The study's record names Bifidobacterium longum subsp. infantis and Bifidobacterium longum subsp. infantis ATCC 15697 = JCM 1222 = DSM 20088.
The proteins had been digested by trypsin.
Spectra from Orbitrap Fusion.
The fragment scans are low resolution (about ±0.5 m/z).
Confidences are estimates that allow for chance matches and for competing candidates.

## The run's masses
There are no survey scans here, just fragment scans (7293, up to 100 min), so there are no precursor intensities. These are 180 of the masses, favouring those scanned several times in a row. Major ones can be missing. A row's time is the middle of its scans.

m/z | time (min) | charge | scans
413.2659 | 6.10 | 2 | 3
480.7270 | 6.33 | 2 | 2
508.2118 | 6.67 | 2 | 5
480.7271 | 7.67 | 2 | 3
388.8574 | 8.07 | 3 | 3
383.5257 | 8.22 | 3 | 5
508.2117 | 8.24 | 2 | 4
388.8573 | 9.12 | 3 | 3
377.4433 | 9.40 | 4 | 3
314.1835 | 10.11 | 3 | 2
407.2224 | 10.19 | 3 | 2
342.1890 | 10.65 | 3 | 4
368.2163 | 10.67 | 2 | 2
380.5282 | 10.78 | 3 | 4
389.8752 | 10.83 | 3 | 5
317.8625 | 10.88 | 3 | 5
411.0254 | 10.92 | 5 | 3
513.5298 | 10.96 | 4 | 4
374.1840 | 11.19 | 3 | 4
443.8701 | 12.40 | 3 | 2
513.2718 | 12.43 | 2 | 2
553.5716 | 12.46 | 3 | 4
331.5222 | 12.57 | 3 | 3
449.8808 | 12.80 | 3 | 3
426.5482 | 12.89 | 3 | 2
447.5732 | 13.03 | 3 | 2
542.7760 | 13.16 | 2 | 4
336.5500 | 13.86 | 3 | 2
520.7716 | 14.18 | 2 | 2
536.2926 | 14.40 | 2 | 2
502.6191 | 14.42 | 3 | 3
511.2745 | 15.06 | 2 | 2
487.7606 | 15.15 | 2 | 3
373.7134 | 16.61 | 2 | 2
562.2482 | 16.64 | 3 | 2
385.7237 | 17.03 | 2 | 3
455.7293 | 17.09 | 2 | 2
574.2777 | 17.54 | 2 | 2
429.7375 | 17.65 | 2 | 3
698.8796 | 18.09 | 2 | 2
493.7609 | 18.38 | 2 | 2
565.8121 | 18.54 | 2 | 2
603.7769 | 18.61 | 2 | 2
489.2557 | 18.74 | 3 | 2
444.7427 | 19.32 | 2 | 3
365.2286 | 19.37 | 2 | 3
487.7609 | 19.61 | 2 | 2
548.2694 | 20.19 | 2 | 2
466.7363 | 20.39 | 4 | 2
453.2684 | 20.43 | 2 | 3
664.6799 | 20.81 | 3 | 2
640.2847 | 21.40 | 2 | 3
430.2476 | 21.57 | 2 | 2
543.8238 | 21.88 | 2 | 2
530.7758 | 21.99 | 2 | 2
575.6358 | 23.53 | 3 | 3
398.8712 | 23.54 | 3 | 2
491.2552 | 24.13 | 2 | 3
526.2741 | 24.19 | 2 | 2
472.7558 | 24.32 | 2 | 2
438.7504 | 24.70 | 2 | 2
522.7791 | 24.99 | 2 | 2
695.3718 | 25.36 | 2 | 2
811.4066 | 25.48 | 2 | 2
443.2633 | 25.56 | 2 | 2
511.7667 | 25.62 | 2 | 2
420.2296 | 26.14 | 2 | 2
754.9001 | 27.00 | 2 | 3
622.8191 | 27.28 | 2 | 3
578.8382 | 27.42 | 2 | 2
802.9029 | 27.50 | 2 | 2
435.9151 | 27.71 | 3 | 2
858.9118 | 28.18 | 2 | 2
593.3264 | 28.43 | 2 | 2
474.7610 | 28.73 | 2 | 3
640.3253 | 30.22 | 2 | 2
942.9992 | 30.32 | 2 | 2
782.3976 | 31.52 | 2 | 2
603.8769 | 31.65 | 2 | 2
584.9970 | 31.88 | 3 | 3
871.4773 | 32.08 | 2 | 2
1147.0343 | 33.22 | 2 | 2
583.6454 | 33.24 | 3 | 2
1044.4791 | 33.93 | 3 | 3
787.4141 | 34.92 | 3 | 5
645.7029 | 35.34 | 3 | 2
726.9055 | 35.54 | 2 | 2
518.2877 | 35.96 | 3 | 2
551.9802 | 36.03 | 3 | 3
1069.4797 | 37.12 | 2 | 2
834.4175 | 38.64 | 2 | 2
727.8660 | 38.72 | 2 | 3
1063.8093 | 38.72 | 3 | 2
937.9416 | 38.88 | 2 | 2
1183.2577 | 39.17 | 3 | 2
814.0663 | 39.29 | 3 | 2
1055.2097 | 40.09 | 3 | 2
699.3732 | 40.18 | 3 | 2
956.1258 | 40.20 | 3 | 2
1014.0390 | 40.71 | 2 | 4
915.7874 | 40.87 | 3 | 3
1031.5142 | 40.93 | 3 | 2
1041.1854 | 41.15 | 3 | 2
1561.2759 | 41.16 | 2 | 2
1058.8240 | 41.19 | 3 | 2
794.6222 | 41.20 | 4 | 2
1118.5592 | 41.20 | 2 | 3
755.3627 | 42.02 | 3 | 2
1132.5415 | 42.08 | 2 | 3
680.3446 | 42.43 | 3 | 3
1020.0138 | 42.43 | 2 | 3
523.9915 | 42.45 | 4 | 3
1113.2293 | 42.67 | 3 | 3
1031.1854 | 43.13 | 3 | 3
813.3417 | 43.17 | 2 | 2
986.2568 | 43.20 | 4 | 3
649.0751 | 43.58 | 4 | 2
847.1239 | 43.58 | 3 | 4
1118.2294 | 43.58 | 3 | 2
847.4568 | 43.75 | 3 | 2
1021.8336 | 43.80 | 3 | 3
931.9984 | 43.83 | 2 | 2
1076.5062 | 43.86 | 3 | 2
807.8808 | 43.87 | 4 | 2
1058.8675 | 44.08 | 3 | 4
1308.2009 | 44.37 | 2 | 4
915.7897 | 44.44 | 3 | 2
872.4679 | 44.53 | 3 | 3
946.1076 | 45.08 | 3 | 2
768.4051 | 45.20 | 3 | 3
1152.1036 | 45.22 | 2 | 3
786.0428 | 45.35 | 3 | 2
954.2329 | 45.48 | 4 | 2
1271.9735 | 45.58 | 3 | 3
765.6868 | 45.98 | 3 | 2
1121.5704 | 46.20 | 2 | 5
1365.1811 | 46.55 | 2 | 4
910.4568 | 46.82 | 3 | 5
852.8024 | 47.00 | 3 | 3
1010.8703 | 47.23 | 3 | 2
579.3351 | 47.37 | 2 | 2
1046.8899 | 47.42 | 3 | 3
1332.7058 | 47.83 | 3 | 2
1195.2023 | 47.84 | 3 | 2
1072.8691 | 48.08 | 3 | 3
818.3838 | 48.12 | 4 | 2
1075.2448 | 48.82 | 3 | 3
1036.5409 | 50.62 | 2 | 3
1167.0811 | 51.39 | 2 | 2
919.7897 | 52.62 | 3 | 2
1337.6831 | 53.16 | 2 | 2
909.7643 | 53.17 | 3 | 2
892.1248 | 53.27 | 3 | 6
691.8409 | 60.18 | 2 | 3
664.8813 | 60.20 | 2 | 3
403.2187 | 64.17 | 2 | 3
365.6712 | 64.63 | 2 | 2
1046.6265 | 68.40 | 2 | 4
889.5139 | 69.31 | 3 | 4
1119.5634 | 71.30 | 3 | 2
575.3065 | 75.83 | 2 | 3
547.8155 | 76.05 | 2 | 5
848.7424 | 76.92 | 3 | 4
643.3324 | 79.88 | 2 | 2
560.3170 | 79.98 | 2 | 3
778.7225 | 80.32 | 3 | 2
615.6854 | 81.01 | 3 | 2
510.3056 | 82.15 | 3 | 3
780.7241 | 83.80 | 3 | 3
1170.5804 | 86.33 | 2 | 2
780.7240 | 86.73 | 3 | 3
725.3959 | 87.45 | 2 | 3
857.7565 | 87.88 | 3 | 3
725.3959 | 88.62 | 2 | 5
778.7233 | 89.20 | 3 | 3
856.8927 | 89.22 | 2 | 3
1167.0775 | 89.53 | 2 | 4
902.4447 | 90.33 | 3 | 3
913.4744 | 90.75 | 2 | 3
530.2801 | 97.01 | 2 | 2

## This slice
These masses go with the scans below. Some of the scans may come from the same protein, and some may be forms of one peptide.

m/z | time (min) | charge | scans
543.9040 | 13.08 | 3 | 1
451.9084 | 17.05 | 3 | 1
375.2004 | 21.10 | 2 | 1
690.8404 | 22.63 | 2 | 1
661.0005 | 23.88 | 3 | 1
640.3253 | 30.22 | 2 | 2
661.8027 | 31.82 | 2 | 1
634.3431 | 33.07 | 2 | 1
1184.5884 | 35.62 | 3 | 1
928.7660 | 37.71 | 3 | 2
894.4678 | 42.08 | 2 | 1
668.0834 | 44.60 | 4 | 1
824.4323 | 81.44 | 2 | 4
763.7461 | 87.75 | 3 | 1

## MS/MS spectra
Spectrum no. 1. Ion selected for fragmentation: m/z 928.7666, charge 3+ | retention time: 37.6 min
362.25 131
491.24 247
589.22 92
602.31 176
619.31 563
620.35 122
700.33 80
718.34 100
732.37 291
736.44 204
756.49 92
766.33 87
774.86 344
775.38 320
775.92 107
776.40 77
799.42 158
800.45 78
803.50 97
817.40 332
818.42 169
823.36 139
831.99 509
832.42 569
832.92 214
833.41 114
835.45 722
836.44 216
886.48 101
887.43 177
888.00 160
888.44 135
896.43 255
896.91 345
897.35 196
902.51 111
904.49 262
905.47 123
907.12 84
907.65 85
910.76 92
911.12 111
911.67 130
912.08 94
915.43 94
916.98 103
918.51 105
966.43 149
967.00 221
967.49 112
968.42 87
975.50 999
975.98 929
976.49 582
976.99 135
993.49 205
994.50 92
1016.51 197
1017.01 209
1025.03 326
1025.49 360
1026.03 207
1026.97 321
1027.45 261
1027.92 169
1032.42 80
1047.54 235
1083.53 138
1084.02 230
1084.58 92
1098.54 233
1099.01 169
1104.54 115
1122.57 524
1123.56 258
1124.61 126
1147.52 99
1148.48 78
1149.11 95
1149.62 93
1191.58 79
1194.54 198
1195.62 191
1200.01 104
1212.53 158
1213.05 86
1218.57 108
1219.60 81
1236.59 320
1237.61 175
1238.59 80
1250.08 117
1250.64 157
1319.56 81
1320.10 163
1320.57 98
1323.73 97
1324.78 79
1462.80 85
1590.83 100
Ion assignments: y_3+ +NTK 362.25; y_4+ +E 491.24; y_5+ +Q 619.31; y_6+ +I 732.37; y_7+ +A 803.50; y_8+ +D 918.51; y_9+ +E 1047.54; y_10+ +F 1194.54; y_11+ +E 1323.73; y_13++ +PQ 774.86; y_14++ +N 831.99; y_15++ +E 896.43; y_17++ +SA 975.50; y_18++ +V 1025.03; y_19++ +F 1098.54; y_20++ +T 1149.11; y_22++ +TT 1250.08; b_6+ 589.22; b_7+ +F 736.44; b_8+ +V 835.45; b_10+ +SA 993.49; b_11+ +E 1122.57; b_12+ +N 1236.59; b_15+ +PQE 1590.83; b_19++ 1026.97; b_20++ +I 1083.53; b_21++ +Q 1147.52; b_22++ +E 1212.53; b_24++ +NT 1319.56; y_5-NH3+ 602.31; b_7-H2O+ 718.34; b_8-H2O+ 817.40; b_9-H2O+ 904.49; b_11-H2O+ 1104.54; b_12-H2O+ 1218.57; y_5+ isotope 620.35; b_8-H2O+ isotope 818.42; b_8+ isotope 836.44; b_9-H2O+ isotope 905.47; b_10+ isotope 994.50; b_11+ isotope 1123.56; b_12-H2O+ isotope 1219.60; b_12+ isotope 1237.61; y_11+ isotope 1324.78
Peptide call: DGITTTFVSAENPQEFEDAIQENTK 99%

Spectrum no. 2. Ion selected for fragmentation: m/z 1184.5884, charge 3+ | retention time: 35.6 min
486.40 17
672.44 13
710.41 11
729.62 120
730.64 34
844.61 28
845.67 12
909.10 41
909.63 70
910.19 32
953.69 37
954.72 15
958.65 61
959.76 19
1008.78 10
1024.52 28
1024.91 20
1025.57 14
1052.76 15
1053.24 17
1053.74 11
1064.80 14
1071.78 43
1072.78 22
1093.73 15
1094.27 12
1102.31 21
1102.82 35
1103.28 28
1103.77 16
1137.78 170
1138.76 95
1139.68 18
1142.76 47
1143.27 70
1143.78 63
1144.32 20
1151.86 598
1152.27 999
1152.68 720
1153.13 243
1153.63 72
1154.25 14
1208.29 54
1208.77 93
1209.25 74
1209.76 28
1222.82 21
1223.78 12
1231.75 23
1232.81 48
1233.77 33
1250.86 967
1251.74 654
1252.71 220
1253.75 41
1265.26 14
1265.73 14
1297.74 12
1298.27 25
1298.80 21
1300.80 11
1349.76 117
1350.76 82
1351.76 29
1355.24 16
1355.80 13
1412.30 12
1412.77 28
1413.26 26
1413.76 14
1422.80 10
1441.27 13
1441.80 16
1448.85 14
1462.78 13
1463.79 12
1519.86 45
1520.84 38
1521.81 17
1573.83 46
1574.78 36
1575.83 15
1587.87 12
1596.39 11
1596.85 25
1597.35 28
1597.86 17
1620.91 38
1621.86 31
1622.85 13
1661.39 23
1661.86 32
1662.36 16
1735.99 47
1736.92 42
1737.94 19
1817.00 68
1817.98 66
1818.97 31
Ion assignments: y_7+ 729.62; y_8+ +D 844.61; y_9+ +N 958.65; y_10+ +L 1071.78; y_12+ +YD 1349.76; y_14+ +GI 1519.86; y_15+ +T 1620.91; y_17+ +PV 1817.00; y_17++ 909.10; y_21++ 1103.28; y_22++ +P 1151.86; y_23++ +I 1208.29; b_9+ 953.69; b_11+ +AL 1137.78; b_12+ +I 1250.86; b_17+ 1735.99; b_22++ 1102.31; a_12+ 1222.82; y_7+ isotope 730.64; y_8+ isotope 845.67; b_9+ isotope 954.72; y_9+ isotope 959.76; y_10+ isotope 1072.78; b_11+ isotope 1138.76; b_12+ isotope 1251.74; y_12+ isotope 1350.76; y_14+ isotope 1520.84; y_15+ isotope 1621.86; b_17+ isotope 1736.92; y_17+ isotope 1817.98
Peptide call: ADSHVTVNEALIPTGTEPVTGIYDLNDGPTLEGR 99%

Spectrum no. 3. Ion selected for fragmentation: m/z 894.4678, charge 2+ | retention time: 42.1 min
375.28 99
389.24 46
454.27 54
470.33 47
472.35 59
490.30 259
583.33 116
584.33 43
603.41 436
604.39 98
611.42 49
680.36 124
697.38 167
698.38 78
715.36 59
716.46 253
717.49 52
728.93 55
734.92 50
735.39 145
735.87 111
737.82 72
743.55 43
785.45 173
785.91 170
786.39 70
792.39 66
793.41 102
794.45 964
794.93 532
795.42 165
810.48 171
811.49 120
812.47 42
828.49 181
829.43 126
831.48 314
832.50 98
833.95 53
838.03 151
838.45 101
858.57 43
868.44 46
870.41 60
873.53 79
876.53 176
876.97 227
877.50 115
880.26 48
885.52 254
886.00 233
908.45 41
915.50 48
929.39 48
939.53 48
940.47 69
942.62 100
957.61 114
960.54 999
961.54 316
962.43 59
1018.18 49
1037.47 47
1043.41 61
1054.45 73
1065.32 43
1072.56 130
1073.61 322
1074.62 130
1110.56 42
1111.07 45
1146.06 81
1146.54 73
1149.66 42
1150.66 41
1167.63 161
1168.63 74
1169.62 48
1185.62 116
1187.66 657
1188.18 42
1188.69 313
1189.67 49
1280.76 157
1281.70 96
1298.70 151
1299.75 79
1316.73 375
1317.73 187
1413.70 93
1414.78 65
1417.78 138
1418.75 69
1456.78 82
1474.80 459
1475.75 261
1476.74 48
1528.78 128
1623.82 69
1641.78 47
Ion assignments: y_3+ +DLK 375.28; y_4+ +D 490.30; y_5+ +L 603.41; y_6+ +I 716.46; y_7+ +D 831.48; y_8+ +E 960.54; y_9+ +I 1073.61; y_10+ +N 1187.66; y_11+ +E 1316.73; y_12+ +T 1417.78; y_13+ +G 1474.80; y_14++ +I 794.45; y_15++ +S 838.03; b_7+ 715.36; b_8+ +I 828.49; b_9+ +E 957.61; b_10+ +D 1072.56; b_11+ +I 1185.62; b_12+ +L 1298.70; b_13+ +D 1413.70; b_14+ +D 1528.78; b_15+ +L 1641.78; y_13-H2O+ 1456.78; y_14-H2O++ 785.45; b_5-H2O+ 454.27; b_6-H2O+ 583.33; b_7-H2O+ 697.38; b_8-H2O+ 810.48; b_9-H2O+ 939.53; b_9-NH3+ 940.47; b_10-H2O+ 1054.45; b_11-H2O+ 1167.63; b_12-H2O+ 1280.76; b_15-H2O+ 1623.82; parent-H2O++ 885.52; y_5+ isotope 604.39; y_6+ isotope 717.49; y_7+ isotope 832.50; y_8+ isotope 961.54; y_9+ isotope 1074.62; y_11+ isotope 1317.73; b_13+ isotope 1414.78; y_12+ isotope 1418.75; y_13+ isotope 1475.75
Peptide call: LSIGTENIEDILDDLK 99%

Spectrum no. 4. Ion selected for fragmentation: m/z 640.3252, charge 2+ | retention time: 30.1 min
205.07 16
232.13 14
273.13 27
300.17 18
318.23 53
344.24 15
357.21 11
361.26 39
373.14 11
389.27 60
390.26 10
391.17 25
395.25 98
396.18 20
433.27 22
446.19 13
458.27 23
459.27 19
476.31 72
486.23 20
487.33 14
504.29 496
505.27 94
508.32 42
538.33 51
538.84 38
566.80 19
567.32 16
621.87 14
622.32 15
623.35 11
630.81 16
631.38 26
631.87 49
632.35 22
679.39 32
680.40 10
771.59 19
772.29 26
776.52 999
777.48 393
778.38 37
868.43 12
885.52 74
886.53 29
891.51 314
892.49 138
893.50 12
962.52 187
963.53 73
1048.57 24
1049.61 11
Ion assignments: y_3+ +YGR 395.25; y_4+ +I 508.32; y_6+ +GN 679.39; y_7+ +P 776.52; y_8+ +D 891.51; y_9+ +A 962.52; y_10++ +L 538.33; b_3+ +FGL 318.23; b_4+ +A 389.27; b_5+ +D 504.29; b_8+ +PGN 772.29; b_9+ +I 885.52; b_10+ +Y 1048.57; a_4+ 361.26; a_5+ 476.31; parent-H2O++ 631.38; b_4+ isotope 390.26; y_3+ isotope 396.18; b_5+ isotope 505.27; y_6+ isotope 680.40; y_7+ isotope 777.48; b_9+ isotope 886.53; y_8+ isotope 892.49; y_9+ isotope 963.53; b_10+ isotope 1049.61
Peptide call: FGLADPGNIYGR 99%

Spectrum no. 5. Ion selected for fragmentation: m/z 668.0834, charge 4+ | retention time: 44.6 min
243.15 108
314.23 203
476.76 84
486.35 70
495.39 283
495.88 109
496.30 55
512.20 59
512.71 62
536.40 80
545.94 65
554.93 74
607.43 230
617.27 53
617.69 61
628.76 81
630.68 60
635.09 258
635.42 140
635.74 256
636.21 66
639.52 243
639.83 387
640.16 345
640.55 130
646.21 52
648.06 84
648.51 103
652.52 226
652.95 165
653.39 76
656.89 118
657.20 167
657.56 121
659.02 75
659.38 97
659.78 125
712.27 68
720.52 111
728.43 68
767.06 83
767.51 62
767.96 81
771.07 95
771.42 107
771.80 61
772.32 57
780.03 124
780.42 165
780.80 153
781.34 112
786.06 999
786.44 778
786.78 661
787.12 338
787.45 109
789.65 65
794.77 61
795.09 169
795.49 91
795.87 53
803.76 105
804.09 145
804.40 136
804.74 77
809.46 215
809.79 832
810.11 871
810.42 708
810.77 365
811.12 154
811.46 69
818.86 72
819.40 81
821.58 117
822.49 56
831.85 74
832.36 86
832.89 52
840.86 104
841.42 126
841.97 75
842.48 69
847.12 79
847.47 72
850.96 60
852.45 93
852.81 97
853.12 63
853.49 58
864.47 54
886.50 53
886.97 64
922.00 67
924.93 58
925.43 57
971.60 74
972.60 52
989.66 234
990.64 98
Ion assignments: none made
Peptide call: unassigned

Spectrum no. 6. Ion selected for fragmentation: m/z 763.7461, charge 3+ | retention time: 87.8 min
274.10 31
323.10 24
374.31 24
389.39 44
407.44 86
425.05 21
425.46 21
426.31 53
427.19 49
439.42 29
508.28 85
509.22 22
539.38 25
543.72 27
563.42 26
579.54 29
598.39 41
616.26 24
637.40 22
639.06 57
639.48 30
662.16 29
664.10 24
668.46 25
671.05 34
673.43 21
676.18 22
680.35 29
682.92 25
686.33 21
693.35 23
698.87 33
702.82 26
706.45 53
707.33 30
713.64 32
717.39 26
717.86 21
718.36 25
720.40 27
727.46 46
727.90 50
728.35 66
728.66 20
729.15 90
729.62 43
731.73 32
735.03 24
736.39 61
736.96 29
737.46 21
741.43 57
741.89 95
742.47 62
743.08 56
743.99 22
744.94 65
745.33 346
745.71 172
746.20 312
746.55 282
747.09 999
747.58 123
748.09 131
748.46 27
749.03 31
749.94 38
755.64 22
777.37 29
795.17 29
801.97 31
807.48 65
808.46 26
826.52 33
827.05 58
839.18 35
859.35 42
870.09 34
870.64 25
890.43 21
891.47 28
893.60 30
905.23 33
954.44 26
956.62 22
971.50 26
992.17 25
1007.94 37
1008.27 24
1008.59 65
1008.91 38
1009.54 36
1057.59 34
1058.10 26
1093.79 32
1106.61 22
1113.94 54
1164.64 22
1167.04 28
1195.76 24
Ion assignments: y_2+ +VR 274.10; y_4+ +YA 508.28; y_5+ +E 637.40; y_6+ +V 736.39; y_7+ +A 807.48; y_12+ 1164.64; b_11+ 954.44; b_14+ +AVA 1195.76; b_18++ 741.89; y_4+ isotope 509.22; y_7+ isotope 808.46
Peptide call: IAALEGGTAGLAVASGAAAVEYAVR as its M+1 isotope 90%

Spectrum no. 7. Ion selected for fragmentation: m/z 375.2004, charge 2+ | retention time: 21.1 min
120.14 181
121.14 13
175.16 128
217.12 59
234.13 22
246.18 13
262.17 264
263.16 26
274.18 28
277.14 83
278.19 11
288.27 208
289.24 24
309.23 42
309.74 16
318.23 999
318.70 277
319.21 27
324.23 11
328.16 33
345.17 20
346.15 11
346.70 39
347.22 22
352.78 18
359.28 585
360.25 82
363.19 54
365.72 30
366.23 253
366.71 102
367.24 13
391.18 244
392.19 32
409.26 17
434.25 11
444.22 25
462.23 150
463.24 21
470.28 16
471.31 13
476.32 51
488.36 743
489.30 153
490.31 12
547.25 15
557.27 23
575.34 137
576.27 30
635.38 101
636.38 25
Ion assignments: y_1+ +R 175.16; y_2+ +L 288.27; y_3+ +A 359.28; y_4+ +E 488.36; y_5+ +F 635.38; y_5++ 318.23; y_6++ +G 346.70; b_3+ +GGF 262.17; b_4+ +E 391.18; b_5+ +A 462.23; b_6+ +L 575.34; b_5-H2O+ 444.22; b_6-H2O+ 557.27; a_3+ 234.13; a_4+ 363.19; parent-H2O++ 366.23; immonium F 120.14; y_3+ isotope 360.25; b_4+ isotope 392.19; b_5+ isotope 463.24; y_4+ isotope 489.30; b_6+ isotope 576.27; y_5+ isotope 636.38
Peptide call: GGFEALR 99%

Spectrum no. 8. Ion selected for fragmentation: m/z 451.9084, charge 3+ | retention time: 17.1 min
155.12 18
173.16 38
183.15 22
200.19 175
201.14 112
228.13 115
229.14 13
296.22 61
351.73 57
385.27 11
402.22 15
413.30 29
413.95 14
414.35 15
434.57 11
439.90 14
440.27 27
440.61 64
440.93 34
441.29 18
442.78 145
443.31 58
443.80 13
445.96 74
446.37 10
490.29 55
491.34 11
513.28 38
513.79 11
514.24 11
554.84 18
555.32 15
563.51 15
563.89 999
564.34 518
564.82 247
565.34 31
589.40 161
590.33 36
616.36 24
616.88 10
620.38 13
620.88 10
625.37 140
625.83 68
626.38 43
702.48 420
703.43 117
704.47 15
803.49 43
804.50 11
Ion assignments: y_10++ 513.28; y_11++ +T 563.89; b_2+ +NI 228.13; a_2+ or y_2-H2O+ 200.19; parent-H2O+++ 445.96
Peptide call: NITQSGDHIVAAK 90%

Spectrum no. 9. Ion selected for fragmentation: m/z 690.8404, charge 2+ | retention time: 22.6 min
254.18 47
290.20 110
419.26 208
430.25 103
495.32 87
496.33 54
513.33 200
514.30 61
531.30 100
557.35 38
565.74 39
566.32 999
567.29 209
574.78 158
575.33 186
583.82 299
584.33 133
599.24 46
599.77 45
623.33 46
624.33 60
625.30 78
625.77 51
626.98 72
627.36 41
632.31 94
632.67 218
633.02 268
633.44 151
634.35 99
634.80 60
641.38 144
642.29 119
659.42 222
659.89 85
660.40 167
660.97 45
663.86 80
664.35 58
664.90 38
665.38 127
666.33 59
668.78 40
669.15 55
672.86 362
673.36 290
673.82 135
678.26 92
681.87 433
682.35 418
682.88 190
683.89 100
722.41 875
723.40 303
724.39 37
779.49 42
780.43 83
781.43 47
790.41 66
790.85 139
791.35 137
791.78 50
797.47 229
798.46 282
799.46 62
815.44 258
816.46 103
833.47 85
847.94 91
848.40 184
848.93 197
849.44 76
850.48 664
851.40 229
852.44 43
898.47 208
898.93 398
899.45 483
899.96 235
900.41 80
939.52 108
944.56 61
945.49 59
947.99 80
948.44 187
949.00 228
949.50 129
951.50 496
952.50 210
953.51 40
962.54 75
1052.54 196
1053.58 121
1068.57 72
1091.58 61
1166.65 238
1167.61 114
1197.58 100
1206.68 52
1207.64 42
Ion assignments: y_2+ +DR 290.20; y_3+ +E 419.26; y_4+ +F 566.32; y_5+ +V 665.38; y_6+ +G 722.41; y_7+ +Q 850.48; y_8+ +T 951.50; y_9+ +T 1052.54; y_10+ +N 1166.65; y_10++ 583.82; b_4+ 430.25; b_5+ +T 531.30; b_6+ +Q 659.42; b_8+ +GV 815.44; b_9+ +F 962.54; b_10+ +E 1091.58; b_11+ +D 1206.68; y_7-NH3+ 833.47; b_5-H2O+ 513.33; b_6-H2O+ 641.38; b_8-H2O+ 797.47; b_8-NH3+ 798.46; b_9-H2O+ 944.56; parent-H2O++ 681.87; y_4+ isotope 567.29; y_5+ isotope 666.33; y_6+ isotope 723.40; b_8-NH3+ isotope 799.46; b_8+ isotope 816.46; y_7+ isotope 851.40; y_8+ isotope 952.50; y_9+ isotope 1053.58; y_10+ isotope 1167.61; b_11+ isotope 1207.64
Peptide call: LTNTTQGVFEDR 99%

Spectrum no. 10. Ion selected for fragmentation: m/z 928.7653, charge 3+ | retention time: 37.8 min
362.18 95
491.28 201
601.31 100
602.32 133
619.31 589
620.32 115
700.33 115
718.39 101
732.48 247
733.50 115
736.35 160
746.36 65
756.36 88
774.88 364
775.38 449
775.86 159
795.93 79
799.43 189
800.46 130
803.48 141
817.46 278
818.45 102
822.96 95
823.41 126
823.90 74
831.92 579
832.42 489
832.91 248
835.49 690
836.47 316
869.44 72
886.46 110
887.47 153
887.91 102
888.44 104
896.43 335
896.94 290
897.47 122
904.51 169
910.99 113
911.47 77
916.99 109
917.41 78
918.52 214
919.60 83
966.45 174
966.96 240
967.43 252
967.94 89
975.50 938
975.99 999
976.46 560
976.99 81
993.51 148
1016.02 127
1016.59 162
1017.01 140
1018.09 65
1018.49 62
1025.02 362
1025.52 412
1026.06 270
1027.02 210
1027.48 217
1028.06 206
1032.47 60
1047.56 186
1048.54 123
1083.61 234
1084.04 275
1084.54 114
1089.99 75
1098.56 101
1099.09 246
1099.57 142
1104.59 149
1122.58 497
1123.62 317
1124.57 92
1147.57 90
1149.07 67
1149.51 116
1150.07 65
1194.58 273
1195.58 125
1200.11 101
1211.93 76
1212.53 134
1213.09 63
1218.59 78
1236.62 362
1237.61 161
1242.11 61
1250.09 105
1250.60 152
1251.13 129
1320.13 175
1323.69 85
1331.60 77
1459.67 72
The same precursor as scan 1 and at about the same time. Shared peaks include scan 1's y_13++, y_14++, y_15++, y_17++, y_18++, y_19++, y_20++ and y_22++.
Ion assignments: y_3+ +NTK 362.18; y_4+ +E 491.28; y_5+ +Q 619.31; y_6+ +I 732.48; y_7+ +A 803.48; y_8+ +D 918.52; y_9+ +E 1047.56; y_10+ +F 1194.58; y_11+ +E 1323.69; y_13++ +PQ 774.88; y_14++ +N 831.92; y_15++ +E 896.43; y_17++ +SA 975.50; y_18++ +V 1025.02; y_19++ +F 1098.56; y_20++ +T 1149.07; y_22++ +TT 1250.09; b_7+ 736.35; b_8+ +V 835.49; b_10+ +SA 993.51; b_11+ +E 1122.58; b_12+ +N 1236.62; b_15++ +PQE 795.93; b_16++ +F 869.44; b_20++ 1083.61; b_21++ +Q 1147.57; y_5-H2O+ 601.31; y_5-NH3+ 602.32; b_7-H2O+ 718.39; b_8-H2O+ 817.46; b_9-H2O+ 904.51; b_11-H2O+ 1104.59; b_12-H2O+ 1218.59; y_5+ isotope 620.32; y_6+ isotope 733.50; b_8-H2O+ isotope 818.45; b_8+ isotope 836.47; y_8+ isotope 919.60; y_9+ isotope 1048.54; b_11+ isotope 1123.62; y_10+ isotope 1195.58; b_12+ isotope 1237.61
Peptide call: DGITTTFVSAENPQEFEDAIQENTK 99%

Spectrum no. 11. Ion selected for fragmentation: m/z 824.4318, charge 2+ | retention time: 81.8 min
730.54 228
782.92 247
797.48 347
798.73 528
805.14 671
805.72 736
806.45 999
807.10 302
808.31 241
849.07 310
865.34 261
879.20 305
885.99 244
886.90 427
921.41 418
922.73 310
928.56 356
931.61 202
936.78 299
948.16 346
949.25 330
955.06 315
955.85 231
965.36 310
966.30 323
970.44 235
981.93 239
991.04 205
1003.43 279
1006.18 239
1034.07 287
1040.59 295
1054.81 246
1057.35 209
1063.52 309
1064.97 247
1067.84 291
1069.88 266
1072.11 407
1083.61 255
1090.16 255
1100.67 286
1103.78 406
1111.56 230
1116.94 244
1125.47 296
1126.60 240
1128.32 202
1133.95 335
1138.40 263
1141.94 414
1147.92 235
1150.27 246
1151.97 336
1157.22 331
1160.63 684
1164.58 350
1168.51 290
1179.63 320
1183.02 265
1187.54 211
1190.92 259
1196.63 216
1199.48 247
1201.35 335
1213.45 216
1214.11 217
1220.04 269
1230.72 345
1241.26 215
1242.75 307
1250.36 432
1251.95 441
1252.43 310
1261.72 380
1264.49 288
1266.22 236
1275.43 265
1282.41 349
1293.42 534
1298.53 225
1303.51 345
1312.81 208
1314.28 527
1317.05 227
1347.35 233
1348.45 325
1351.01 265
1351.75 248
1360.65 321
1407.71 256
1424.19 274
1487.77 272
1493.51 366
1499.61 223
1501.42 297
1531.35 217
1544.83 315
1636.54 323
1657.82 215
Ion assignments: none made
Peptide call: none found

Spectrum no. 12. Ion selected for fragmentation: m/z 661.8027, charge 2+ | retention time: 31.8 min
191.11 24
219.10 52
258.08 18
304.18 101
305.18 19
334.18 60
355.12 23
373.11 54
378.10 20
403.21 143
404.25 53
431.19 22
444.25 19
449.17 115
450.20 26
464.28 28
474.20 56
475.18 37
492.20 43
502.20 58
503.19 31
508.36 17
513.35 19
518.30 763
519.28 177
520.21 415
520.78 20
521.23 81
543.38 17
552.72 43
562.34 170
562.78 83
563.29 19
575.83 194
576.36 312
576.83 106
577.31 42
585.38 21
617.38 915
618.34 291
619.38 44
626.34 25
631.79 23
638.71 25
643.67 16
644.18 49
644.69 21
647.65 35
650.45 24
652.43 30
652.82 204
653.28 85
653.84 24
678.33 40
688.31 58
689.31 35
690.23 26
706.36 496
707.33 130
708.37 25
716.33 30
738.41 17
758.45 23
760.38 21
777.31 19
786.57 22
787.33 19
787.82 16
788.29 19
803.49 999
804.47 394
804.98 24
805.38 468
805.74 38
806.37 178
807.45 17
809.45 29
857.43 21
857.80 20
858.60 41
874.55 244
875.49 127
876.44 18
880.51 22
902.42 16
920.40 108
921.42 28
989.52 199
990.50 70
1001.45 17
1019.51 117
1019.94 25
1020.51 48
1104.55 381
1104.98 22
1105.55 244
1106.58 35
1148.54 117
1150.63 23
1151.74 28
Ion assignments: y_2+ +ER 304.18; y_3+ +V 403.21; y_4+ +D 518.30; y_5+ +V 617.38; y_6+ +W 803.49; y_7+ +A 874.55; y_8+ +D 989.52; y_9+ +D 1104.55; y_10++ +F 626.34; b_2+ +AF 219.10; b_3+ +D 334.18; b_4+ +D 449.17; b_5+ +A 520.21; b_6+ +W 706.36; b_7+ +V 805.38; b_8+ +D 920.40; b_9+ +V 1019.51; b_10+ +E 1148.54; y_7-NH3+ 857.43; b_4-H2O+ 431.19; b_5-H2O+ 502.20; b_6-H2O+ 688.31; b_8-H2O+ 902.42; b_9-H2O+ 1001.45; a_2+ 191.11; a_6+ 678.33; parent-H2O++ 652.82; y_3+ isotope 404.25; b_4+ isotope 450.20; y_4+ isotope 519.28; y_5+ isotope 618.34; b_6+ isotope 707.33; y_6+ isotope 804.47; y_7+ isotope 875.49; b_8+ isotope 921.42; y_8+ isotope 990.50
Peptide call: AFDDAWVDVER 99%

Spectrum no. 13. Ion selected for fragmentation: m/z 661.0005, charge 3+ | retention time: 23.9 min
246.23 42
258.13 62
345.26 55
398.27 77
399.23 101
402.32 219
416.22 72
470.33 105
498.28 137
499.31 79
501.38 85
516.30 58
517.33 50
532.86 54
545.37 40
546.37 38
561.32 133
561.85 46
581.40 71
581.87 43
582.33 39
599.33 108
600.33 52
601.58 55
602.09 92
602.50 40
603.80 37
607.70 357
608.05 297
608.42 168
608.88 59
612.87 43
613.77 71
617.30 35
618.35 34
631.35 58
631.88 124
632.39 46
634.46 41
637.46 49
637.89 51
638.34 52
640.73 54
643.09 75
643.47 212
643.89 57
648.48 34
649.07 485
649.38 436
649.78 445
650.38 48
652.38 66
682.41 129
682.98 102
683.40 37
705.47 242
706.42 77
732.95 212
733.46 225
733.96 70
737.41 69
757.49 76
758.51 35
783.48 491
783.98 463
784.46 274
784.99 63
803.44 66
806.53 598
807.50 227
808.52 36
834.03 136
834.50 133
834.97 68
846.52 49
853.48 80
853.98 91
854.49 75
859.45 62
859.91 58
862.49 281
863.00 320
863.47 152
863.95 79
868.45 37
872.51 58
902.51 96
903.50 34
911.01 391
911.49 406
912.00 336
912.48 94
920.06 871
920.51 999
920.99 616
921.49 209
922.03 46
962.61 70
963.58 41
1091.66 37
Ion assignments: y_2+ +VK 246.23; y_5+ +GIE 545.37; y_7+ +PD 757.49; y_10++ +FTR 581.40; y_11++ +T 631.88; y_12++ +T 682.41; y_13++ +T 732.95; y_14++ +T 783.48; y_15++ +T 834.03; y_16++ +G 862.49; y_17++ +D 920.06; b_3+ +AAD 258.13; b_5+ +GT 416.22; y_4-H2O+ 470.33; y_7+ isotope 758.51
Peptide call: AADGTTTTTFTRPDGIEVK 99%

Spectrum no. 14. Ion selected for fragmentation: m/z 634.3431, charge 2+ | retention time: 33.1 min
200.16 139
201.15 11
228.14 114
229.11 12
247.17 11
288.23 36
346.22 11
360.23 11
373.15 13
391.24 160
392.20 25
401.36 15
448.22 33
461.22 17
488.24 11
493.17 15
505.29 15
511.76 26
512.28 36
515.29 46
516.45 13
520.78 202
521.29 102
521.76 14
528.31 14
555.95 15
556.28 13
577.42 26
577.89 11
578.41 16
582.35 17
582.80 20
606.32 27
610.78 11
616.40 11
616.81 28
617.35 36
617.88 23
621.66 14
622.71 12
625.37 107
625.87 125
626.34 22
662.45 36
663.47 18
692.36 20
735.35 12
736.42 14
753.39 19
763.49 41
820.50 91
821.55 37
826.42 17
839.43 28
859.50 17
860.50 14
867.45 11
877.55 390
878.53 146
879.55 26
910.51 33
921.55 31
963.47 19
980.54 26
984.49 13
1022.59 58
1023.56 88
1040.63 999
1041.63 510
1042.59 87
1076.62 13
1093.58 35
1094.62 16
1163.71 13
Ion assignments: y_2+ +LR 288.23; y_4+ +NL 515.29; y_5+ +F 662.45; y_6+ +T 763.49; y_7+ +G 820.50; y_8+ +G 877.55; y_9+ +Y 1040.63; y_9++ 520.78; y_10++ +I 577.42; b_2+ +NI 228.14; b_3+ +Y 391.24; b_4+ +G 448.22; b_6+ +GT 606.32; b_9+ +FNL 980.54; b_10+ +L 1093.58; y_9-H2O+ 1022.59; y_9-NH3+ 1023.56; y_9-H2O++ 511.76; a_2+ 200.16; a_8+ 839.43; parent-H2O++ 625.37; b_3+ isotope 392.20; y_4+ isotope 516.45; y_5+ isotope 663.47; y_7+ isotope 821.55; y_8+ isotope 878.53; y_9+ isotope 1041.63; b_10+ isotope 1094.62
Peptide call: NIYGGTFNLLR 99%

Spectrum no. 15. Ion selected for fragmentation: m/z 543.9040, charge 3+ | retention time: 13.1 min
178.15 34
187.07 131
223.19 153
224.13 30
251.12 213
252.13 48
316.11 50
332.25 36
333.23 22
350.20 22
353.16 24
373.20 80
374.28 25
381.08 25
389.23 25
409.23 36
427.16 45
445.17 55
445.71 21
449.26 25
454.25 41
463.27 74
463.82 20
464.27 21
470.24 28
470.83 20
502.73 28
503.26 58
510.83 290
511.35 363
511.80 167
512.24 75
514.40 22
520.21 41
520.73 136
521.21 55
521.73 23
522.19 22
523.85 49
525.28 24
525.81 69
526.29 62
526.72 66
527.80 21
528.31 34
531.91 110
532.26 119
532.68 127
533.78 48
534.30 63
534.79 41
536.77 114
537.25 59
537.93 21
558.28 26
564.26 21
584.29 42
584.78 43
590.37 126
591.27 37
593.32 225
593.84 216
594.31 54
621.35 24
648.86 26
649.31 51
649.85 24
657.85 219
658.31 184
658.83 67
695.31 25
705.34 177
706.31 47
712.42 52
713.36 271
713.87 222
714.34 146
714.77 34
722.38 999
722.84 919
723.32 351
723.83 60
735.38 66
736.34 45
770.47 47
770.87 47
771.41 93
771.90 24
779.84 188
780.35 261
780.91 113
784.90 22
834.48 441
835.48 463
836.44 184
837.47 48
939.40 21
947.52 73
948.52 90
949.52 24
Ion assignments: y_3+ +NQK 389.23; y_4+ +N 503.26; y_5+ +S 590.37; y_6+ +D 705.34; y_9++ +HET 536.77; y_10++ +L 593.32; y_11++ +E 657.85; y_12++ +E 722.38; y_13++ +D 779.84; b_2+ +AD 187.07; b_3+ +E 316.11; b_4+ +E 445.17; b_5+ +L 558.28; b_6+ +H 695.31; b_9++ +ETD 520.73; y_12-H2O++ 713.36; y_5+ isotope 591.27; y_6+ isotope 706.31
Peptide call: ADEELHETDSNNQK 99%

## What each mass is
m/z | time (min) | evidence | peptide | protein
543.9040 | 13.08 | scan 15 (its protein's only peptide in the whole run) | ADEELHETDSNNQK | crgA (rests on one peptide)
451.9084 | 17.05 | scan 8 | NITQSGDHIVAAK | O-acetylhomoserine/O-acetylserine sulfhydrylase (B7GSU2)
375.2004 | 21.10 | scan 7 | GGFEALR | O-acetylhomoserine/O-acetylserine sulfhydrylase (B7GSU2)
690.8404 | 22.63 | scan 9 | LTNTTQGVFEDR | O-acetylhomoserine/O-acetylserine sulfhydrylase (B7GSU2)
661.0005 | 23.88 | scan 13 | AADGTTTTTFTRPDGIEVK | Aldose 1-epimerase (B7GQB7)
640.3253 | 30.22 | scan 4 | FGLADPGNIYGR | O-acetylhomoserine/O-acetylserine sulfhydrylase (B7GSU2)
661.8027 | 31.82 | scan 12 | AFDDAWVDVER | Aldose 1-epimerase (B7GQB7)
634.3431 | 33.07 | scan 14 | NIYGGTFNLLR | O-acetylhomoserine/O-acetylserine sulfhydrylase (B7GSU2)
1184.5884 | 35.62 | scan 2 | ADSHVTVNEALIPTGTEPVTGIYDLNDGPTLEGR | Aldose 1-epimerase (B7GQB7)
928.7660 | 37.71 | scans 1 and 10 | DGITTTFVSAENPQEFEDAIQENTK | O-acetylhomoserine/O-acetylserine sulfhydrylase (B7GSU2)
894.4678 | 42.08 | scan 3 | LSIGTENIEDILDDLK | O-acetylhomoserine/O-acetylserine sulfhydrylase (B7GSU2)
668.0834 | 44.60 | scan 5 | no label | -
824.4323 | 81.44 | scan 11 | no label | -
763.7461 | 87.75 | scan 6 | IAALEGGTAGLAVASGAAAVEYAVR as its M+1 isotope | O-acetylhomoserine/O-acetylserine sulfhydrylase (B7GSU2)

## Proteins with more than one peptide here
- Scans 1, 3, 4, 6, 7, 8, 9, 10 and 14: 8 peptides of O-acetylhomoserine/O-acetylserine sulfhydrylase (Blon_1696, B7GSU2). These scans cover residues 51-123, 129-153 and 410-432 of its 438 residues.
- Scans 2, 12 and 13: 3 peptides of Aldose 1-epimerase (Blon_0897, B7GQB7). These scans cover residues 190-253 of its 318 residues.